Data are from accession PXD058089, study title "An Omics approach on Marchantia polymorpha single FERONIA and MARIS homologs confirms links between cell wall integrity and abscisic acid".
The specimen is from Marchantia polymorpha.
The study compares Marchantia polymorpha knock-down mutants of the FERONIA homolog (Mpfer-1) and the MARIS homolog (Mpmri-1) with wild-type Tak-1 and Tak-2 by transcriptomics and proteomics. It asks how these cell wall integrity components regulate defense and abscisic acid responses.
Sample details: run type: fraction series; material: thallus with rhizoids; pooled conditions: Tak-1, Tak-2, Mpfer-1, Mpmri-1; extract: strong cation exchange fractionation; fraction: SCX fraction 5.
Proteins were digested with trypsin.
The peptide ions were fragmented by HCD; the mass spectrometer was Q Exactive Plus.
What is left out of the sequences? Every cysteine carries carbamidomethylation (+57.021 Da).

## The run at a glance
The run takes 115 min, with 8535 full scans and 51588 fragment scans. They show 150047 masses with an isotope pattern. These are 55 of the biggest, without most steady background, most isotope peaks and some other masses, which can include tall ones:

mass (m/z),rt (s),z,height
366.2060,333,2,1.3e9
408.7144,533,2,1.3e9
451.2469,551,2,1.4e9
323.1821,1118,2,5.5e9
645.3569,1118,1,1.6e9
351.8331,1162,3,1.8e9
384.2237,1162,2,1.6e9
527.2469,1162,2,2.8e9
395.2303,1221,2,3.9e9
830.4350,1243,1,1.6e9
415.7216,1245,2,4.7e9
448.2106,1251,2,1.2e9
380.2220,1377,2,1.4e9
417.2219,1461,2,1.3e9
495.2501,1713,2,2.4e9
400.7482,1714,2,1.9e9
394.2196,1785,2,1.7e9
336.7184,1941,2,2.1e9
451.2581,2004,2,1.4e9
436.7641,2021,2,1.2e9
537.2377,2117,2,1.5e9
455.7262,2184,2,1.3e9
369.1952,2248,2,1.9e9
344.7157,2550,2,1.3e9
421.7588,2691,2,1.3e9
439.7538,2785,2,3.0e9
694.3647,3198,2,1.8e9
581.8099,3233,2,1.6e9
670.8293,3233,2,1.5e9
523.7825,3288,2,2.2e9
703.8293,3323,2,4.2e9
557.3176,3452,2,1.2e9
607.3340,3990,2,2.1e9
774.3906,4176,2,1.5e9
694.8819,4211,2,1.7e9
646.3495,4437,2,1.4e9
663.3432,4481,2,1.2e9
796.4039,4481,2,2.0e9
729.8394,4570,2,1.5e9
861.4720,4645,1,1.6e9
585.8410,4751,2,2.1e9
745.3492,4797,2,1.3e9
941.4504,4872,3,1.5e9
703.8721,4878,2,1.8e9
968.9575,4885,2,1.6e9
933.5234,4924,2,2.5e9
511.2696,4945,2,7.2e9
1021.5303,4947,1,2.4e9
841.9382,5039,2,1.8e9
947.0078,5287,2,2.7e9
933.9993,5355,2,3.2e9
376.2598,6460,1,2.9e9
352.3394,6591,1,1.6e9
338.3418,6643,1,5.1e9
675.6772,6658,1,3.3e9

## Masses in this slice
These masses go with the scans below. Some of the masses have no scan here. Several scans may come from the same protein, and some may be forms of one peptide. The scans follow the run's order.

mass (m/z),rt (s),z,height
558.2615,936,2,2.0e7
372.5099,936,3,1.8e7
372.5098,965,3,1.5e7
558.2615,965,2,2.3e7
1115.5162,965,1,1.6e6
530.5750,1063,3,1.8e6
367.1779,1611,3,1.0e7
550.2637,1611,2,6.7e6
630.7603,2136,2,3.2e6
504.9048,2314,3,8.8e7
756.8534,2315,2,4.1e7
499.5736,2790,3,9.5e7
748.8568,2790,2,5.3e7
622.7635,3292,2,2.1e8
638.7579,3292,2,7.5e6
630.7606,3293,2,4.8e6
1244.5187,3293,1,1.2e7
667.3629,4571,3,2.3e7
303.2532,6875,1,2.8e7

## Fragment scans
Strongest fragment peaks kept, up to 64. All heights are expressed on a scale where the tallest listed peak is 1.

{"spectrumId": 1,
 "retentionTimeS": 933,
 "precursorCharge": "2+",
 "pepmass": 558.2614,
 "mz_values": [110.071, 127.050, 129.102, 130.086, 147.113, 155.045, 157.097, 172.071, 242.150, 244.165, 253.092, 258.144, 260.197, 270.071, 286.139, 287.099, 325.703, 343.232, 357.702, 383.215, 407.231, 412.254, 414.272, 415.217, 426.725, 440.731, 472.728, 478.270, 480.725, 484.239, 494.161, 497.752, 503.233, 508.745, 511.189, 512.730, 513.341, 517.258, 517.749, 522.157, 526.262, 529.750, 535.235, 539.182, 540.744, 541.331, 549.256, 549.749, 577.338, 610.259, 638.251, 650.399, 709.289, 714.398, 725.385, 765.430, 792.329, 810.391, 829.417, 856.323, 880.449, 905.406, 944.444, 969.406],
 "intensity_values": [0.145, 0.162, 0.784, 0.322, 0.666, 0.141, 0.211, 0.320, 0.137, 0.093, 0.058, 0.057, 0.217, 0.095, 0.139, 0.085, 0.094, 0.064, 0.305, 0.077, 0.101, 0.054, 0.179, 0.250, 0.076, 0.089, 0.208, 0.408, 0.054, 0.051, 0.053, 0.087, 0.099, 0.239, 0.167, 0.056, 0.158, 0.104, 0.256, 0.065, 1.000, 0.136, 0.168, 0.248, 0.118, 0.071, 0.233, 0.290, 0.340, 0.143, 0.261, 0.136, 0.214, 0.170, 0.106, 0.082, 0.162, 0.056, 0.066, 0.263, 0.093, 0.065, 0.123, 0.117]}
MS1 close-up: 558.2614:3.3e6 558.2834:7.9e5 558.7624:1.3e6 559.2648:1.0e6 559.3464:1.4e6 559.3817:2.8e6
Peak annotations:
m/z 147.113: y1
m/z 260.197: y2
m/z 407.231: y3
m/z 478.270: y4
m/z 577.338: y5
m/z 714.398: y6
m/z 357.702: y6²⁺
m/z 829.417: y7
m/z 415.217: y7²⁺
m/z 944.444: y8
m/z 472.728: y8²⁺
m/z 529.750: y9²⁺
m/z 172.071: b2
m/z 287.099: b3
m/z 539.182: b5
m/z 638.251: b6
m/z 709.289: b7
m/z 856.323: b8
m/z 969.406: b9
m/z 129.102: y1-H2O
m/z 130.086: y1-NH3
m/z 343.232: y3-CH4SO
m/z 414.272: y4-CH4SO
m/z 513.341: y5-CH4SO
m/z 650.399: y6-CH4SO
m/z 325.703: y6-CH4SO²⁺
m/z 383.215: y7-CH4SO²⁺
m/z 880.449: y8-CH4SO
m/z 440.731: y8-CH4SO²⁺
m/z 497.752: y9-CH4SO²⁺
m/z 155.045: b2-NH3
m/z 270.071: b3-NH3
m/z 522.157: b5-NH3
m/z 792.329: b8-CH4SO
m/z 905.406: b9-CH4SO
m/z 511.189: a5
m/z 610.259: a6
m/z 526.262: prec-CH4SO²⁺
m/z 549.256: prec-H2O²⁺
m/z 549.749: prec-NH3²⁺
m/z 253.092: internal DH
m/z 110.071: H immonium
Call: GNDDHVAM(ox)IK
Reliability: secure, 99%

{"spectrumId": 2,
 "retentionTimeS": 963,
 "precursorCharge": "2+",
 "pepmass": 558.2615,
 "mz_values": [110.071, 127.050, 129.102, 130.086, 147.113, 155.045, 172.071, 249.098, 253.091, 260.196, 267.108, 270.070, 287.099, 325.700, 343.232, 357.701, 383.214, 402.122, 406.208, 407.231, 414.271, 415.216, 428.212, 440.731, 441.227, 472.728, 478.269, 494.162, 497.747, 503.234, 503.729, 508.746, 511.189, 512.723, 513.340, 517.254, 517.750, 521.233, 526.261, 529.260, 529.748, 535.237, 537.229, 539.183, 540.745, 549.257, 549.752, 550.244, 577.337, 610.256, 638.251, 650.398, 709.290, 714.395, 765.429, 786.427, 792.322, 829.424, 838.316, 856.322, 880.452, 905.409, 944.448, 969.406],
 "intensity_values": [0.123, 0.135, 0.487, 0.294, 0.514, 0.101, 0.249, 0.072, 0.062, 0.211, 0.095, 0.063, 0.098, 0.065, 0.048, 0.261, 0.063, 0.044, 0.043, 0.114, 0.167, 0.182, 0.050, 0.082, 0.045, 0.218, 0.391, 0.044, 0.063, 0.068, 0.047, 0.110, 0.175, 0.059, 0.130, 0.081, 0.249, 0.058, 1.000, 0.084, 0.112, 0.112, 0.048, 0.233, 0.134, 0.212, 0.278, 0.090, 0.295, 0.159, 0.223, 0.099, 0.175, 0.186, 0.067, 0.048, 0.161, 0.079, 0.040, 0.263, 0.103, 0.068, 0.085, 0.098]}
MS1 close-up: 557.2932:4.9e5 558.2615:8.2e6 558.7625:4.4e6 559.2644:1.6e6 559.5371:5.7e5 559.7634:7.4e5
Same precursor as scan 1. The peaks in common include scan 1's y5, y6, y6²⁺, y7, y7²⁺, y8, y8²⁺ and y9²⁺.
Peak annotations:
m/z 147.113: y1
m/z 260.196: y2
m/z 407.231: y3
m/z 478.269: y4
m/z 577.337: y5
m/z 714.395: y6
m/z 357.701: y6²⁺
m/z 829.424: y7
m/z 415.216: y7²⁺
m/z 944.448: y8
m/z 472.728: y8²⁺
m/z 529.748: y9²⁺
m/z 172.071: b2
m/z 287.099: b3
m/z 402.122: b4
m/z 539.183: b5
m/z 638.251: b6
m/z 709.290: b7
m/z 856.322: b8
m/z 969.406: b9
m/z 129.102: y1-H2O
m/z 130.086: y1-NH3
m/z 343.232: y3-CH4SO
m/z 414.271: y4-CH4SO
m/z 513.340: y5-CH4SO
m/z 650.398: y6-CH4SO
m/z 325.700: y6-CH4SO²⁺
m/z 765.429: y7-CH4SO
m/z 383.214: y7-CH4SO²⁺
m/z 406.208: y7-H2O²⁺
m/z 880.452: y8-CH4SO
m/z 440.731: y8-CH4SO²⁺
m/z 497.747: y9-CH4SO²⁺
m/z 521.233: y9-NH3²⁺
m/z 155.045: b2-NH3
m/z 270.070: b3-NH3
m/z 792.322: b8-CH4SO
m/z 838.316: b8-H2O
m/z 905.409: b9-CH4SO
m/z 511.189: a5
m/z 610.256: a6
m/z 526.261: prec-CH4SO²⁺
m/z 549.257: prec-H2O²⁺
m/z 549.752: prec-NH3²⁺
m/z 253.091: internal DH
m/z 110.071: H immonium
Call: GNDDHVAM(ox)IK
Reliability: secure, 99%

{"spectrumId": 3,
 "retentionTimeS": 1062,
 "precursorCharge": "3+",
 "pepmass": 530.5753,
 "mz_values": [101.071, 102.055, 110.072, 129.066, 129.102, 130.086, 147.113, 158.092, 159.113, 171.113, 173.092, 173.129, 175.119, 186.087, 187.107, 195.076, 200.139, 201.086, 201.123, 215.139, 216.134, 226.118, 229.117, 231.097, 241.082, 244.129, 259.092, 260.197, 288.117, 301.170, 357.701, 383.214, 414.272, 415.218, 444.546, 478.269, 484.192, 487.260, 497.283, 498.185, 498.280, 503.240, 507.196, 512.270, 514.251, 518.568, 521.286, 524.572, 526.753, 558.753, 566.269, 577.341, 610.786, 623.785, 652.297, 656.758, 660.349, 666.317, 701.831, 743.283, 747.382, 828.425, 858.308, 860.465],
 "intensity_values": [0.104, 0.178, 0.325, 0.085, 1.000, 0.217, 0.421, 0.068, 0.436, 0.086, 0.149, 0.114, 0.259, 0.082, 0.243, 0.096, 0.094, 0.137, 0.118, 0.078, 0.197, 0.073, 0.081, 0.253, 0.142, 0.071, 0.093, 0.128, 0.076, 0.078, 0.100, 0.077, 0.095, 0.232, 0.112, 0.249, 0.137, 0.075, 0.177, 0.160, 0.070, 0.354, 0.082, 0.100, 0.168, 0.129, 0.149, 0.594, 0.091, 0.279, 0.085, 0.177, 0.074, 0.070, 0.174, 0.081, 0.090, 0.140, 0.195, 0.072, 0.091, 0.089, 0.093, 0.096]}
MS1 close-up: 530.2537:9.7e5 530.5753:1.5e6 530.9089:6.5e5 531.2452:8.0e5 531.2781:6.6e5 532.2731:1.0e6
Against scan 2, the neutral mass is about 474.20 Da heavier. Recurring here: that scan's y1, y2, y4, y5, y6²⁺ and y7²⁺.
Peak annotations:
m/z 147.113: y1
m/z 260.197: y2
m/z 478.269: y4
m/z 577.341: y5
m/z 357.701: y6²⁺
m/z 415.218: y7²⁺
m/z 558.753: y10²⁺
m/z 666.317: y12²⁺
m/z 444.546: y12³⁺
m/z 259.092: b2
m/z 507.196: b9²⁺
m/z 129.102: y1-H2O
m/z 130.086: y1-NH3
m/z 414.272: y4-CH4SO
m/z 383.214: y7-CH4SO²⁺
m/z 526.753: y10-CH4SO²⁺
m/z 241.082: b2-H2O
m/z 743.283: b7-H2O
m/z 858.308: b8-H2O
m/z 498.185: b9-H2O²⁺
m/z 656.758: b12-H2O²⁺
m/z 102.055: a1
m/z 231.097: a2
m/z 524.572: prec-H2O³⁺
m/z 110.072: H immonium
Call: EESKGN(deam)DDHVAM(ox)IK
Reliability: probable, 90%

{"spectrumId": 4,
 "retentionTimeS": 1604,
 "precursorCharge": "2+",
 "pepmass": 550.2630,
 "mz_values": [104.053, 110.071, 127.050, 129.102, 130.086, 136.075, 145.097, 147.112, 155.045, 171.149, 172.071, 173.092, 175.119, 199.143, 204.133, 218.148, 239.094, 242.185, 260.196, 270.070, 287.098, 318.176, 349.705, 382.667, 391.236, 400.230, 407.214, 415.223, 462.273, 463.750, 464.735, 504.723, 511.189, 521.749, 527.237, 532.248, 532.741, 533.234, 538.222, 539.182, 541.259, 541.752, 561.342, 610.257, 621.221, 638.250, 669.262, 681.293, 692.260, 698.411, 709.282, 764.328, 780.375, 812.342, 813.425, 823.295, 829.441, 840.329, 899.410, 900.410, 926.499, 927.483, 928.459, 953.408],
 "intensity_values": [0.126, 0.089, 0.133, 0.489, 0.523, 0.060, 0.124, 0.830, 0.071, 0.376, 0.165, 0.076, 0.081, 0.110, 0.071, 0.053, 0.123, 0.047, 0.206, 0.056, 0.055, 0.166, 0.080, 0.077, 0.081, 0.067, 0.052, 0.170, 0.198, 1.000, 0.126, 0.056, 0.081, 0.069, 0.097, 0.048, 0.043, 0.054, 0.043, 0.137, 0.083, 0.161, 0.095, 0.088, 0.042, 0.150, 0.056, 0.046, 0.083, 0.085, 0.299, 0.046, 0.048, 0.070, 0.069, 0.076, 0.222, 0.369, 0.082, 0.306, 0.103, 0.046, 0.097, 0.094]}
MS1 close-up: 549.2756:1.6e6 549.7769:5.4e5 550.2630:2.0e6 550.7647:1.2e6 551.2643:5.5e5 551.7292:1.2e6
Against scan 1, this peptide measures about 16.00 Da lighter. Shared peaks include scan 1's b2, b3, b5, b6, b7, y1 and y2. Shifted by that mass: scan 1's b8 to 840.329, b9 to 953.408, y3 to 391.236, y4 to 462.273, y5 to 561.342.
Peak annotations:
m/z 147.112: y1
m/z 260.196: y2
m/z 391.236: y3
m/z 462.273: y4
m/z 561.342: y5
m/z 349.705: y6²⁺
m/z 813.425: y7
m/z 407.214: y7²⁺
m/z 928.459: y8
m/z 464.735: y8²⁺
m/z 521.749: y9²⁺
m/z 172.071: b2
m/z 287.098: b3
m/z 539.182: b5
m/z 638.250: b6
m/z 709.282: b7
m/z 840.329: b8
m/z 953.408: b9
m/z 129.102: y1-H2O
m/z 130.086: y1-NH3
m/z 242.185: y2-H2O
m/z 155.045: b2-NH3
m/z 270.070: b3-NH3
m/z 621.221: b6-NH3
m/z 692.260: b7-NH3
m/z 823.295: b8-NH3
m/z 511.189: a5
m/z 610.257: a6
m/z 681.293: a7
m/z 541.259: prec-H2O²⁺
m/z 541.752: prec-NH3²⁺
m/z 104.053: M immonium
m/z 110.071: H immonium
Call: GNDDHVAMIK
Reliability: secure, 99%

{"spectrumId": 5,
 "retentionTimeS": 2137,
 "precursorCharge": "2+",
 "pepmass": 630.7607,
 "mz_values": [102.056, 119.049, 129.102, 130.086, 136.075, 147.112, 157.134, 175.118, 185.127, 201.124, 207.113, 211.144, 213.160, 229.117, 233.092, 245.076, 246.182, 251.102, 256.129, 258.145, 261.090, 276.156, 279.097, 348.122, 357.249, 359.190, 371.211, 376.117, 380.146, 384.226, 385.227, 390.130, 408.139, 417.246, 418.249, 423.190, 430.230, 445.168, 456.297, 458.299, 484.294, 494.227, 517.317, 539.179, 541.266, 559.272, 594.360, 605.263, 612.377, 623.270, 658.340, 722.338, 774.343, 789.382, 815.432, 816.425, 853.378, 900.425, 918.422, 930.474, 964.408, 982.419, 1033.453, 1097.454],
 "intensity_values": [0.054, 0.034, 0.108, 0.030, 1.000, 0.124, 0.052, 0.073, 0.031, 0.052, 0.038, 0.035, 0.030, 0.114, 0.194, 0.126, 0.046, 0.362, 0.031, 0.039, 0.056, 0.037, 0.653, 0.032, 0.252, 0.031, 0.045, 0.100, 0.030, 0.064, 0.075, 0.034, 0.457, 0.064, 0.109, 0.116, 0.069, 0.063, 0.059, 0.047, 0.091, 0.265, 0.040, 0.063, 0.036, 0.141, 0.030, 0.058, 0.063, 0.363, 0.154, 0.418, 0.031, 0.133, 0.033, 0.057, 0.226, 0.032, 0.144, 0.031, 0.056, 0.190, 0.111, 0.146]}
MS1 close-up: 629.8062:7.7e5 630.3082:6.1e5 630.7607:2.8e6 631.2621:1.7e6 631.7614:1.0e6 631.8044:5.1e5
Peak annotations:
m/z 147.112: y1
m/z 276.156: y2
m/z 423.190: y3
m/z 494.227: y4
m/z 623.270: y5
m/z 722.338: y6
m/z 853.378: y7
m/z 982.419: y8
m/z 1097.454: y9
m/z 279.097: b2
m/z 408.139: b3
m/z 539.179: b4
m/z 129.102: y1-H2O
m/z 130.086: y1-NH3
m/z 258.145: y2-H2O
m/z 359.190: y3-CH4SO
m/z 430.230: y4-CH4SO
m/z 559.272: y5-CH4SO
m/z 605.263: y5-H2O
m/z 658.340: y6-CH4SO
m/z 789.382: y7-CH4SO
m/z 918.422: y8-CH4SO
m/z 964.408: y8-H2O
m/z 1033.453: y9-CH4SO
m/z 390.130: b3-H2O
m/z 251.102: a2
m/z 380.146: a3
m/z 201.124: internal VE-CO
m/z 229.117: internal VE
m/z 245.076: internal DE
m/z 261.090: internal EM
m/z 348.122: internal EAM(ox)
m/z 376.117: internal DEM
m/z 102.056: E immonium
m/z 136.075: Y immonium
Call: YDEMVEAM(ox)EK
Reliability: secure, 99%

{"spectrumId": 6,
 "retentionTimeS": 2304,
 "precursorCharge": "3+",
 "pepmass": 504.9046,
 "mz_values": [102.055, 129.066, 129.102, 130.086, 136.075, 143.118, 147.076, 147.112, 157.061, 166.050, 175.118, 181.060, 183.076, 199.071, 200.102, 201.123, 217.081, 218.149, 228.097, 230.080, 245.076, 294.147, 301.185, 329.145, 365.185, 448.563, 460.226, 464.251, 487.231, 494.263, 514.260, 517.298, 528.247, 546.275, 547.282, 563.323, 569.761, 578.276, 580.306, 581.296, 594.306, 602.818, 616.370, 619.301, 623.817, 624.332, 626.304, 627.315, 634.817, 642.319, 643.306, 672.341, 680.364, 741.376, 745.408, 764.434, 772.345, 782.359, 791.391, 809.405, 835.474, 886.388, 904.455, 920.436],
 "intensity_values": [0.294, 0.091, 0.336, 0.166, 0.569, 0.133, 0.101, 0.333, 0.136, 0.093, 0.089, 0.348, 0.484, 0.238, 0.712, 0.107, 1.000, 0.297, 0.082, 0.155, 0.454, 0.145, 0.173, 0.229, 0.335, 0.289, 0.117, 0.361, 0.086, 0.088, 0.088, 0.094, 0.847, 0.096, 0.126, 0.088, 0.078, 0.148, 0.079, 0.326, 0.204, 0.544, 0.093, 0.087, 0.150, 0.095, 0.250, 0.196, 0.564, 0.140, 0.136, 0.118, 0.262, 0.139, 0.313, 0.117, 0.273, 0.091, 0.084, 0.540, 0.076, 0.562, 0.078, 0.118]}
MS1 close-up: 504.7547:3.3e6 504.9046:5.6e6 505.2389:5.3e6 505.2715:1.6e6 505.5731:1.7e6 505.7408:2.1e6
Peak annotations:
m/z 147.112: y1
m/z 218.149: y2
m/z 365.185: y3
m/z 528.247: y4
m/z 627.315: y5
m/z 578.276: y9²⁺
m/z 634.817: y10²⁺
m/z 245.076: b2
m/z 514.260: b4
m/z 643.306: b5
m/z 772.345: b6
m/z 886.388: b7
m/z 129.102: y1-H2O
m/z 130.086: y1-NH3
m/z 201.123: y2-NH3
m/z 301.185: y3-CH4SO
m/z 464.251: y4-CH4SO
m/z 546.275: y9-CH4SO²⁺
m/z 569.761: y9-NH3²⁺
m/z 602.818: y10-CH4SO²⁺
m/z 626.304: y10-NH3²⁺
m/z 217.081: a2
m/z 102.055: E immonium
m/z 136.075: Y immonium
Call: DELREENVYM(ox)AK
Reliability: secure, 99%

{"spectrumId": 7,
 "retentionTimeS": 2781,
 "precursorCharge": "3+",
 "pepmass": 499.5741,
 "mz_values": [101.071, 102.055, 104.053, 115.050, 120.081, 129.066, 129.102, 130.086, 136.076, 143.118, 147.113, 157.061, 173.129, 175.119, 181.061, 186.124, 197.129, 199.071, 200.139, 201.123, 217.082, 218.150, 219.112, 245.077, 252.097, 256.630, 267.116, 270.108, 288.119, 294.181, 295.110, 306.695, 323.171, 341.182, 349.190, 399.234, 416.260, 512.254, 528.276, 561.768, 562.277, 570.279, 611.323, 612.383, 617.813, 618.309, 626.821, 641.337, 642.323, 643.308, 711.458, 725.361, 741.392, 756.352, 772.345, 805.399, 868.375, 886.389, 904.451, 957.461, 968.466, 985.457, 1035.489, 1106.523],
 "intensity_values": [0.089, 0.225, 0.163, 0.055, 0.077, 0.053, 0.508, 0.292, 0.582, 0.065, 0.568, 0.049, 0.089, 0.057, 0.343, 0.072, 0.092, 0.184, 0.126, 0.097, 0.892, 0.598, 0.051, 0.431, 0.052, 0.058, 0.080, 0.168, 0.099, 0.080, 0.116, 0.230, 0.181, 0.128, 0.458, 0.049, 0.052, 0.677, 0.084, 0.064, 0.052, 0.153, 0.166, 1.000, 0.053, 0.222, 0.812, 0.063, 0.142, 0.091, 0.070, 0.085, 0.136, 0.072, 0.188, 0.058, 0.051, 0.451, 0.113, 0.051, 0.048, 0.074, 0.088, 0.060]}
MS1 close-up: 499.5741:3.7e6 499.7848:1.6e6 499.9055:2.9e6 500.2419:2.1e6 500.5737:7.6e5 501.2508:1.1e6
Relative to scan 6, this peptide measures about 15.99 Da lighter. Shared peaks include scan 6's b2, b5, b6, b7, y1 and y2. Moved by the same mass, divided by the ion's charge: that scan's y3 to 349.190, y4 to 512.254, y5 to 611.323, y9²⁺ to 570.279, y10²⁺ to 626.821.
Peak annotations:
m/z 147.113: y1
m/z 218.150: y2
m/z 349.190: y3
m/z 512.254: y4
m/z 256.630: y4²⁺
m/z 611.323: y5
m/z 725.361: y6
m/z 570.279: y9²⁺
m/z 626.821: y10²⁺
m/z 245.077: b2
m/z 643.308: b5
m/z 772.345: b6
m/z 886.389: b7
m/z 985.457: b8
m/z 129.102: y1-H2O
m/z 130.086: y1-NH3
m/z 200.139: y2-H2O
m/z 201.123: y2-NH3
m/z 561.768: y9-NH3²⁺
m/z 617.813: y10-H2O²⁺
m/z 618.309: y10-NH3²⁺
m/z 868.375: b7-H2O
m/z 217.082: a2
m/z 957.461: a8
m/z 267.116: internal YM-CO
m/z 295.110: internal YM
m/z 399.234: internal ELR
m/z 528.276: internal ELRE
m/z 102.055: E immonium
m/z 104.053: M immonium
m/z 136.076: Y immonium
Call: DELREENVYMAK
Reliability: secure, 99%

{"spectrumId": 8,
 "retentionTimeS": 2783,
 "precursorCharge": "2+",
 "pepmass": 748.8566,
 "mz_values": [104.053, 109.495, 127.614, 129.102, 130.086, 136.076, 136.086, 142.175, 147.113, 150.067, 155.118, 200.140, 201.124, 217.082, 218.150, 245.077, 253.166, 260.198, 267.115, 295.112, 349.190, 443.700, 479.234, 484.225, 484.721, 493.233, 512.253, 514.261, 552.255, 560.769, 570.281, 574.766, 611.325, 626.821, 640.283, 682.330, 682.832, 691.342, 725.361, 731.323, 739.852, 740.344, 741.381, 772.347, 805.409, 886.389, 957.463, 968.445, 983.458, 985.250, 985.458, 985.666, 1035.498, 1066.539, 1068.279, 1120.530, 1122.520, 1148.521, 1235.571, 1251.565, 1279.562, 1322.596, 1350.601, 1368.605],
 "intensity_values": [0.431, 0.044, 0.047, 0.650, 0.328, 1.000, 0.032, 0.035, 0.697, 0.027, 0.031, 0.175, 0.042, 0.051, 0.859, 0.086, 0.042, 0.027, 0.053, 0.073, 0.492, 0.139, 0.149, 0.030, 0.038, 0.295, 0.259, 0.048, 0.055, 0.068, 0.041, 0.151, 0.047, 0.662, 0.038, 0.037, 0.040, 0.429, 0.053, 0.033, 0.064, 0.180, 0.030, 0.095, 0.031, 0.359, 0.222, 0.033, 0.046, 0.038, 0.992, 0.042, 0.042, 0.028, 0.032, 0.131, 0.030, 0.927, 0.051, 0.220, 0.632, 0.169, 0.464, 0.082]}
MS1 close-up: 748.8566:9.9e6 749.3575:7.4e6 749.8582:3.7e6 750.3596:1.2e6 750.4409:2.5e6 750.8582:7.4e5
Same neutral mass as scan 7, at another charge and at about the same time. The peaks in common include that scan's y1, y2, y3, y4, y5, y6, y9²⁺ and y10²⁺.
Peak annotations:
m/z 147.113: y1
m/z 218.150: y2
m/z 349.190: y3
m/z 512.253: y4
m/z 611.325: y5
m/z 725.361: y6
m/z 983.458: y8
m/z 570.281: y9²⁺
m/z 626.821: y10²⁺
m/z 691.342: y11²⁺
m/z 245.077: b2
m/z 514.261: b4
m/z 772.347: b6
m/z 886.389: b7
m/z 443.700: b7²⁺
m/z 985.458: b8
m/z 493.233: b8²⁺
m/z 1148.521: b9
m/z 574.766: b9²⁺
m/z 1279.562: b10
m/z 640.283: b10²⁺
m/z 1350.601: b11
m/z 129.102: y1-H2O
m/z 130.086: y1-NH3
m/z 200.140: y2-H2O
m/z 201.124: y2-NH3
m/z 1122.520: y9-NH3
m/z 682.832: y11-NH3²⁺
m/z 484.225: b8-H2O²⁺
m/z 484.721: b8-NH3²⁺
m/z 217.082: a2
m/z 957.463: a8
m/z 1120.530: a9
m/z 1251.565: a10
m/z 1322.596: a11
m/z 739.852: prec-H2O²⁺
m/z 740.344: prec-NH3²⁺
m/z 267.115: internal YM-CO
m/z 295.112: internal YM
m/z 104.053: M immonium
m/z 136.076: Y immonium
Call: DELREENVYMAK
Reliability: secure, 99%

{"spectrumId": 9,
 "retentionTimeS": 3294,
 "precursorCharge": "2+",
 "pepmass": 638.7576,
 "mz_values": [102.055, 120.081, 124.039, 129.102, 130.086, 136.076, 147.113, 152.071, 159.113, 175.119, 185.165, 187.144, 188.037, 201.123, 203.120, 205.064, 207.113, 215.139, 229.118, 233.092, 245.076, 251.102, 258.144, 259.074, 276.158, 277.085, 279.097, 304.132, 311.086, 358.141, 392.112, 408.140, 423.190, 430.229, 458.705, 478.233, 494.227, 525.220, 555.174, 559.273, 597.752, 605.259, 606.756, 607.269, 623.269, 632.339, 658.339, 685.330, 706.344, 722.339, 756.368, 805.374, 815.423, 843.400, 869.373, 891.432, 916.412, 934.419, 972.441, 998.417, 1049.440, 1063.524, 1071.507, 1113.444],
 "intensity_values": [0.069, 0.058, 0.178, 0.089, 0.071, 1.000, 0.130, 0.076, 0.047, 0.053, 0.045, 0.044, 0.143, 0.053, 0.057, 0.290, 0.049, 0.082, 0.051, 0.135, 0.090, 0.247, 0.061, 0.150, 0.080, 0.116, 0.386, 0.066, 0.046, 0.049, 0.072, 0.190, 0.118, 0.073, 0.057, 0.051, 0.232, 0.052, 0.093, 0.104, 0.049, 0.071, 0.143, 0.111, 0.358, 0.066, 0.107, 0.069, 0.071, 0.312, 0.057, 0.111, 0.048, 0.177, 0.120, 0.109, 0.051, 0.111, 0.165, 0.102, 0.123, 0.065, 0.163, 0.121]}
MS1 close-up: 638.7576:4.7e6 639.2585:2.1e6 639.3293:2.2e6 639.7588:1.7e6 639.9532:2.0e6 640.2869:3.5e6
Relative to scan 5, this peptide measures about 15.99 Da heavier. Recurring here: scan 5's b2, b3, y1, y2, y3, y4, y5 and y6. Shifted by that mass: that scan's b4 to 555.174, y7 to 869.373, y8 to 998.417, y9 to 1113.444.
Peak annotations:
m/z 147.113: y1
m/z 276.158: y2
m/z 423.190: y3
m/z 494.227: y4
m/z 623.269: y5
m/z 722.339: y6
m/z 869.373: y7
m/z 998.417: y8
m/z 1113.444: y9
m/z 279.097: b2
m/z 408.140: b3
m/z 555.174: b4
m/z 129.102: y1-H2O
m/z 130.086: y1-NH3
m/z 258.144: y2-H2O
m/z 430.229: y4-CH4SO
m/z 559.273: y5-CH4SO
m/z 605.259: y5-H2O
m/z 658.339: y6-CH4SO
m/z 805.374: y7-CH4SO
m/z 934.419: y8-CH4SO
m/z 1049.440: y9-CH4SO
m/z 251.102: a2
m/z 606.756: prec-CH4SO²⁺
m/z 201.123: internal VE-CO
m/z 229.118: internal VE
m/z 245.076: internal DE
m/z 259.074: internal EM(ox)-H2O
m/z 277.085: internal EM(ox)
m/z 392.112: internal DEM(ox)
m/z 102.055: E immonium
m/z 136.076: Y immonium
Call: YDEM(ox)VEAM(ox)EK
Reliability: secure, 99%
Further peaks fit a co-eluting peptide: GM(ox)VESAFEYAR, 2+, precursor 638.29. Ions: y1 175.119, b2 205.064, b3 304.132, y5 685.330, y6 756.368, y7 843.400, y8 972.441, y9 1071.507

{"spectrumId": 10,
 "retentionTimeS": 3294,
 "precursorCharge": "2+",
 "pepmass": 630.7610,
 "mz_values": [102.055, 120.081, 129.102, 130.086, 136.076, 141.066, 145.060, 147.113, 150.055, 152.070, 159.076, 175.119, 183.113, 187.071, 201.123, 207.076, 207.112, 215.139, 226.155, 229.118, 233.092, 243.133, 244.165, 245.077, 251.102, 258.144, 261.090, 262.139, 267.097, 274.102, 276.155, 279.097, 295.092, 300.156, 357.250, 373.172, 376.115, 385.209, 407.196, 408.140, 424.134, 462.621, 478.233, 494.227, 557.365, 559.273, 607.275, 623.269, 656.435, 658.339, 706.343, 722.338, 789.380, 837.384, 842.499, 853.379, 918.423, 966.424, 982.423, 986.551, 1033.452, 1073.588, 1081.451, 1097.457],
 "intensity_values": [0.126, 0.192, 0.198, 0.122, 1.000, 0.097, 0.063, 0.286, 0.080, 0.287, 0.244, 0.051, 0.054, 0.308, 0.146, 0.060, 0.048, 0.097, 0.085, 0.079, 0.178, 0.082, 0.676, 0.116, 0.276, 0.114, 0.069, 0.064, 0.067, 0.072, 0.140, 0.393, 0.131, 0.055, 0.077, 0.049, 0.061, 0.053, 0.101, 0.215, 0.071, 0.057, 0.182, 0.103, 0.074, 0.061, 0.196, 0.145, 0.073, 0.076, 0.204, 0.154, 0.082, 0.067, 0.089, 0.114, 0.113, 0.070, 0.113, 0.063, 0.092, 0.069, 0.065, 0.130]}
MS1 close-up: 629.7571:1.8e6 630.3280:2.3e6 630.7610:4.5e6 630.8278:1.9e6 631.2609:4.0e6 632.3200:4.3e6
Same precursor as scan 5, but 19 min later. A modification may sit on another residue here, which would move the fragments between the two sites. Recurring here: scan 5's b2, b3, y1, y2, y7, y8 and y9.
Peak annotations:
m/z 147.113: y1
m/z 276.155: y2
m/z 407.196: y3
m/z 478.233: y4
m/z 607.275: y5
m/z 706.343: y6
m/z 853.379: y7
m/z 982.423: y8
m/z 1097.457: y9
m/z 279.097: b2
m/z 408.140: b3
m/z 129.102: y1-H2O
m/z 130.086: y1-NH3
m/z 258.144: y2-H2O
m/z 789.380: y7-CH4SO
m/z 918.423: y8-CH4SO
m/z 1033.452: y9-CH4SO
m/z 261.090: b2-H2O
m/z 251.102: a2
m/z 201.123: internal VE-CO
m/z 229.118: internal VE
m/z 245.077: internal DE
m/z 300.156: internal VEA
m/z 102.055: E immonium
m/z 136.076: Y immonium
Call: YDEM(ox)VEAMEK
Reliability: probable, 95%
Further peaks fit a co-eluting peptide: GESGSGEVSLIPK, 2+, precursor 630.33. Ions: b2 187.071, y2 244.165, b3 274.102, y3 357.250, y5 557.365, y6 656.435, y8 842.499, y10 986.551, y11 1073.588

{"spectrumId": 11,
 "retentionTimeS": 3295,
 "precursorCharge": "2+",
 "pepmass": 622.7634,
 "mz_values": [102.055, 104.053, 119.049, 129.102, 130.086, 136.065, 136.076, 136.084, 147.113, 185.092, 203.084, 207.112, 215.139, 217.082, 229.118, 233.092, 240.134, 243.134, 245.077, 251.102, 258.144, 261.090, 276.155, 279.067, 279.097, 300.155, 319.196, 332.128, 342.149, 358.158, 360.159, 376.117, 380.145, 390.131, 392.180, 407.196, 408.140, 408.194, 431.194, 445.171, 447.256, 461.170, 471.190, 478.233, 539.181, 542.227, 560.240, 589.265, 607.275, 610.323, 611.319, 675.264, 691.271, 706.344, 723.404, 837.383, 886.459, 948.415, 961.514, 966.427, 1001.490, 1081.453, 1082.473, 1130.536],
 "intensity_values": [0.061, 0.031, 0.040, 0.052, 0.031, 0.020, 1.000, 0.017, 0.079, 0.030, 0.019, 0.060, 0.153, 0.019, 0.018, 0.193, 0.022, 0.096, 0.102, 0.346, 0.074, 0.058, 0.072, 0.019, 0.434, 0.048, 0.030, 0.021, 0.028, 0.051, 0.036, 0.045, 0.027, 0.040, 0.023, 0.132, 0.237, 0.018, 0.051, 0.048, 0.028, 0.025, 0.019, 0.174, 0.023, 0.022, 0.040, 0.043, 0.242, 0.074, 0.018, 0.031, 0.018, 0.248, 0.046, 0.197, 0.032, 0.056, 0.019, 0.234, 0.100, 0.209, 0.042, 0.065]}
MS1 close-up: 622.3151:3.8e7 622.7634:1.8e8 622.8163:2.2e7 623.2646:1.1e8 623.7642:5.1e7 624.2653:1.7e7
Compared with scan 5, the neutral mass is about 15.99 Da lighter. Recurring here: that scan's b2, b3, b4, y1 and y2. Shifted by that mass: that scan's y3 to 407.196, y4 to 478.233, y5 to 607.275, y6 to 706.344, y7 to 837.383.
Peak annotations:
m/z 147.113: y1
m/z 276.155: y2
m/z 407.196: y3
m/z 478.233: y4
m/z 607.275: y5
m/z 706.344: y6
m/z 837.383: y7
m/z 966.427: y8
m/z 1081.453: y9
m/z 279.097: b2
m/z 408.140: b3
m/z 539.181: b4
m/z 129.102: y1-H2O
m/z 130.086: y1-NH3
m/z 258.144: y2-H2O
m/z 589.265: y5-H2O
m/z 948.415: y8-H2O
m/z 261.090: b2-H2O
m/z 390.131: b3-H2O
m/z 251.102: a2
m/z 380.145: a3
m/z 203.084: internal AM
m/z 217.082: internal DE-CO
m/z 229.118: internal VE
m/z 245.077: internal DE
m/z 300.155: internal VEA
m/z 332.128: internal EAM
m/z 342.149: internal EMV-H2O
m/z 360.159: internal EMV
m/z 376.117: internal DEM
m/z 431.194: internal MVEA
m/z 461.170: internal EAME
m/z 102.055: E immonium
m/z 104.053: M immonium
m/z 136.076: Y immonium
Call: YDEMVEAMEK
Reliability: secure, 99%

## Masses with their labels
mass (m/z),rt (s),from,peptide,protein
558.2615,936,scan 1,GNDDHVAM(ox)IK,14-3-3 domain-containing protein (A0A176VJA6)
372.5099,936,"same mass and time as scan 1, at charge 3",GNDDHVAM(ox)IK,14-3-3 domain-containing protein (A0A176VJA6)
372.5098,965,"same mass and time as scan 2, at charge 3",GNDDHVAM(ox)IK,14-3-3 domain-containing protein (A0A176VJA6)
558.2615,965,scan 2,GNDDHVAM(ox)IK,14-3-3 domain-containing protein (A0A176VJA6)
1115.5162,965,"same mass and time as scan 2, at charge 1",GNDDHVAM(ox)IK,14-3-3 domain-containing protein (A0A176VJA6)
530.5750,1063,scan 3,EESKGN(deam)DDHVAM(ox)IK,14-3-3 domain-containing protein (A0A176VJA6)
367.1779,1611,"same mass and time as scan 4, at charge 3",GNDDHVAMIK,14-3-3 domain-containing protein (A0A176VJA6)
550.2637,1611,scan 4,GNDDHVAMIK,14-3-3 domain-containing protein (A0A176VJA6)
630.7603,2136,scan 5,YDEMVEAM(ox)EK,14-3-3 domain-containing protein (A0A176VJA6)
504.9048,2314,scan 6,DELREENVYM(ox)AK,14-3-3 domain-containing protein (A0A176VJA6)
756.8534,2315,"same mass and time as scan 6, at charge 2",DELREENVYM(ox)AK,14-3-3 domain-containing protein (A0A176VJA6)
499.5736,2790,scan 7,DELREENVYMAK,14-3-3 domain-containing protein (A0A176VJA6)
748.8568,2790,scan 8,DELREENVYMAK,14-3-3 domain-containing protein (A0A176VJA6)
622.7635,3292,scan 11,YDEMVEAMEK,14-3-3 domain-containing protein (A0A176VJA6)
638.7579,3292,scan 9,YDEM(ox)VEAM(ox)EK,14-3-3 domain-containing protein (A0A176VJA6)
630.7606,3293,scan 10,YDEM(ox)VEAMEK,14-3-3 domain-containing protein (A0A176VJA6)
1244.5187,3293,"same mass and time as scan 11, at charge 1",YDEMVEAMEK,14-3-3 domain-containing protein (A0A176VJA6)
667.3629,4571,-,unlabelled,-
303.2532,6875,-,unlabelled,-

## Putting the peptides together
- Scans 1, 2, 3, 4, 5, 6, 7, 8, 9, 10 and 11: 4 peptides of 14-3-3 domain-containing protein (AXG93_1130s1190, A0A176VJA6). These scans cover residues 5-16, 24-33 and 76-89 of its 260 residues.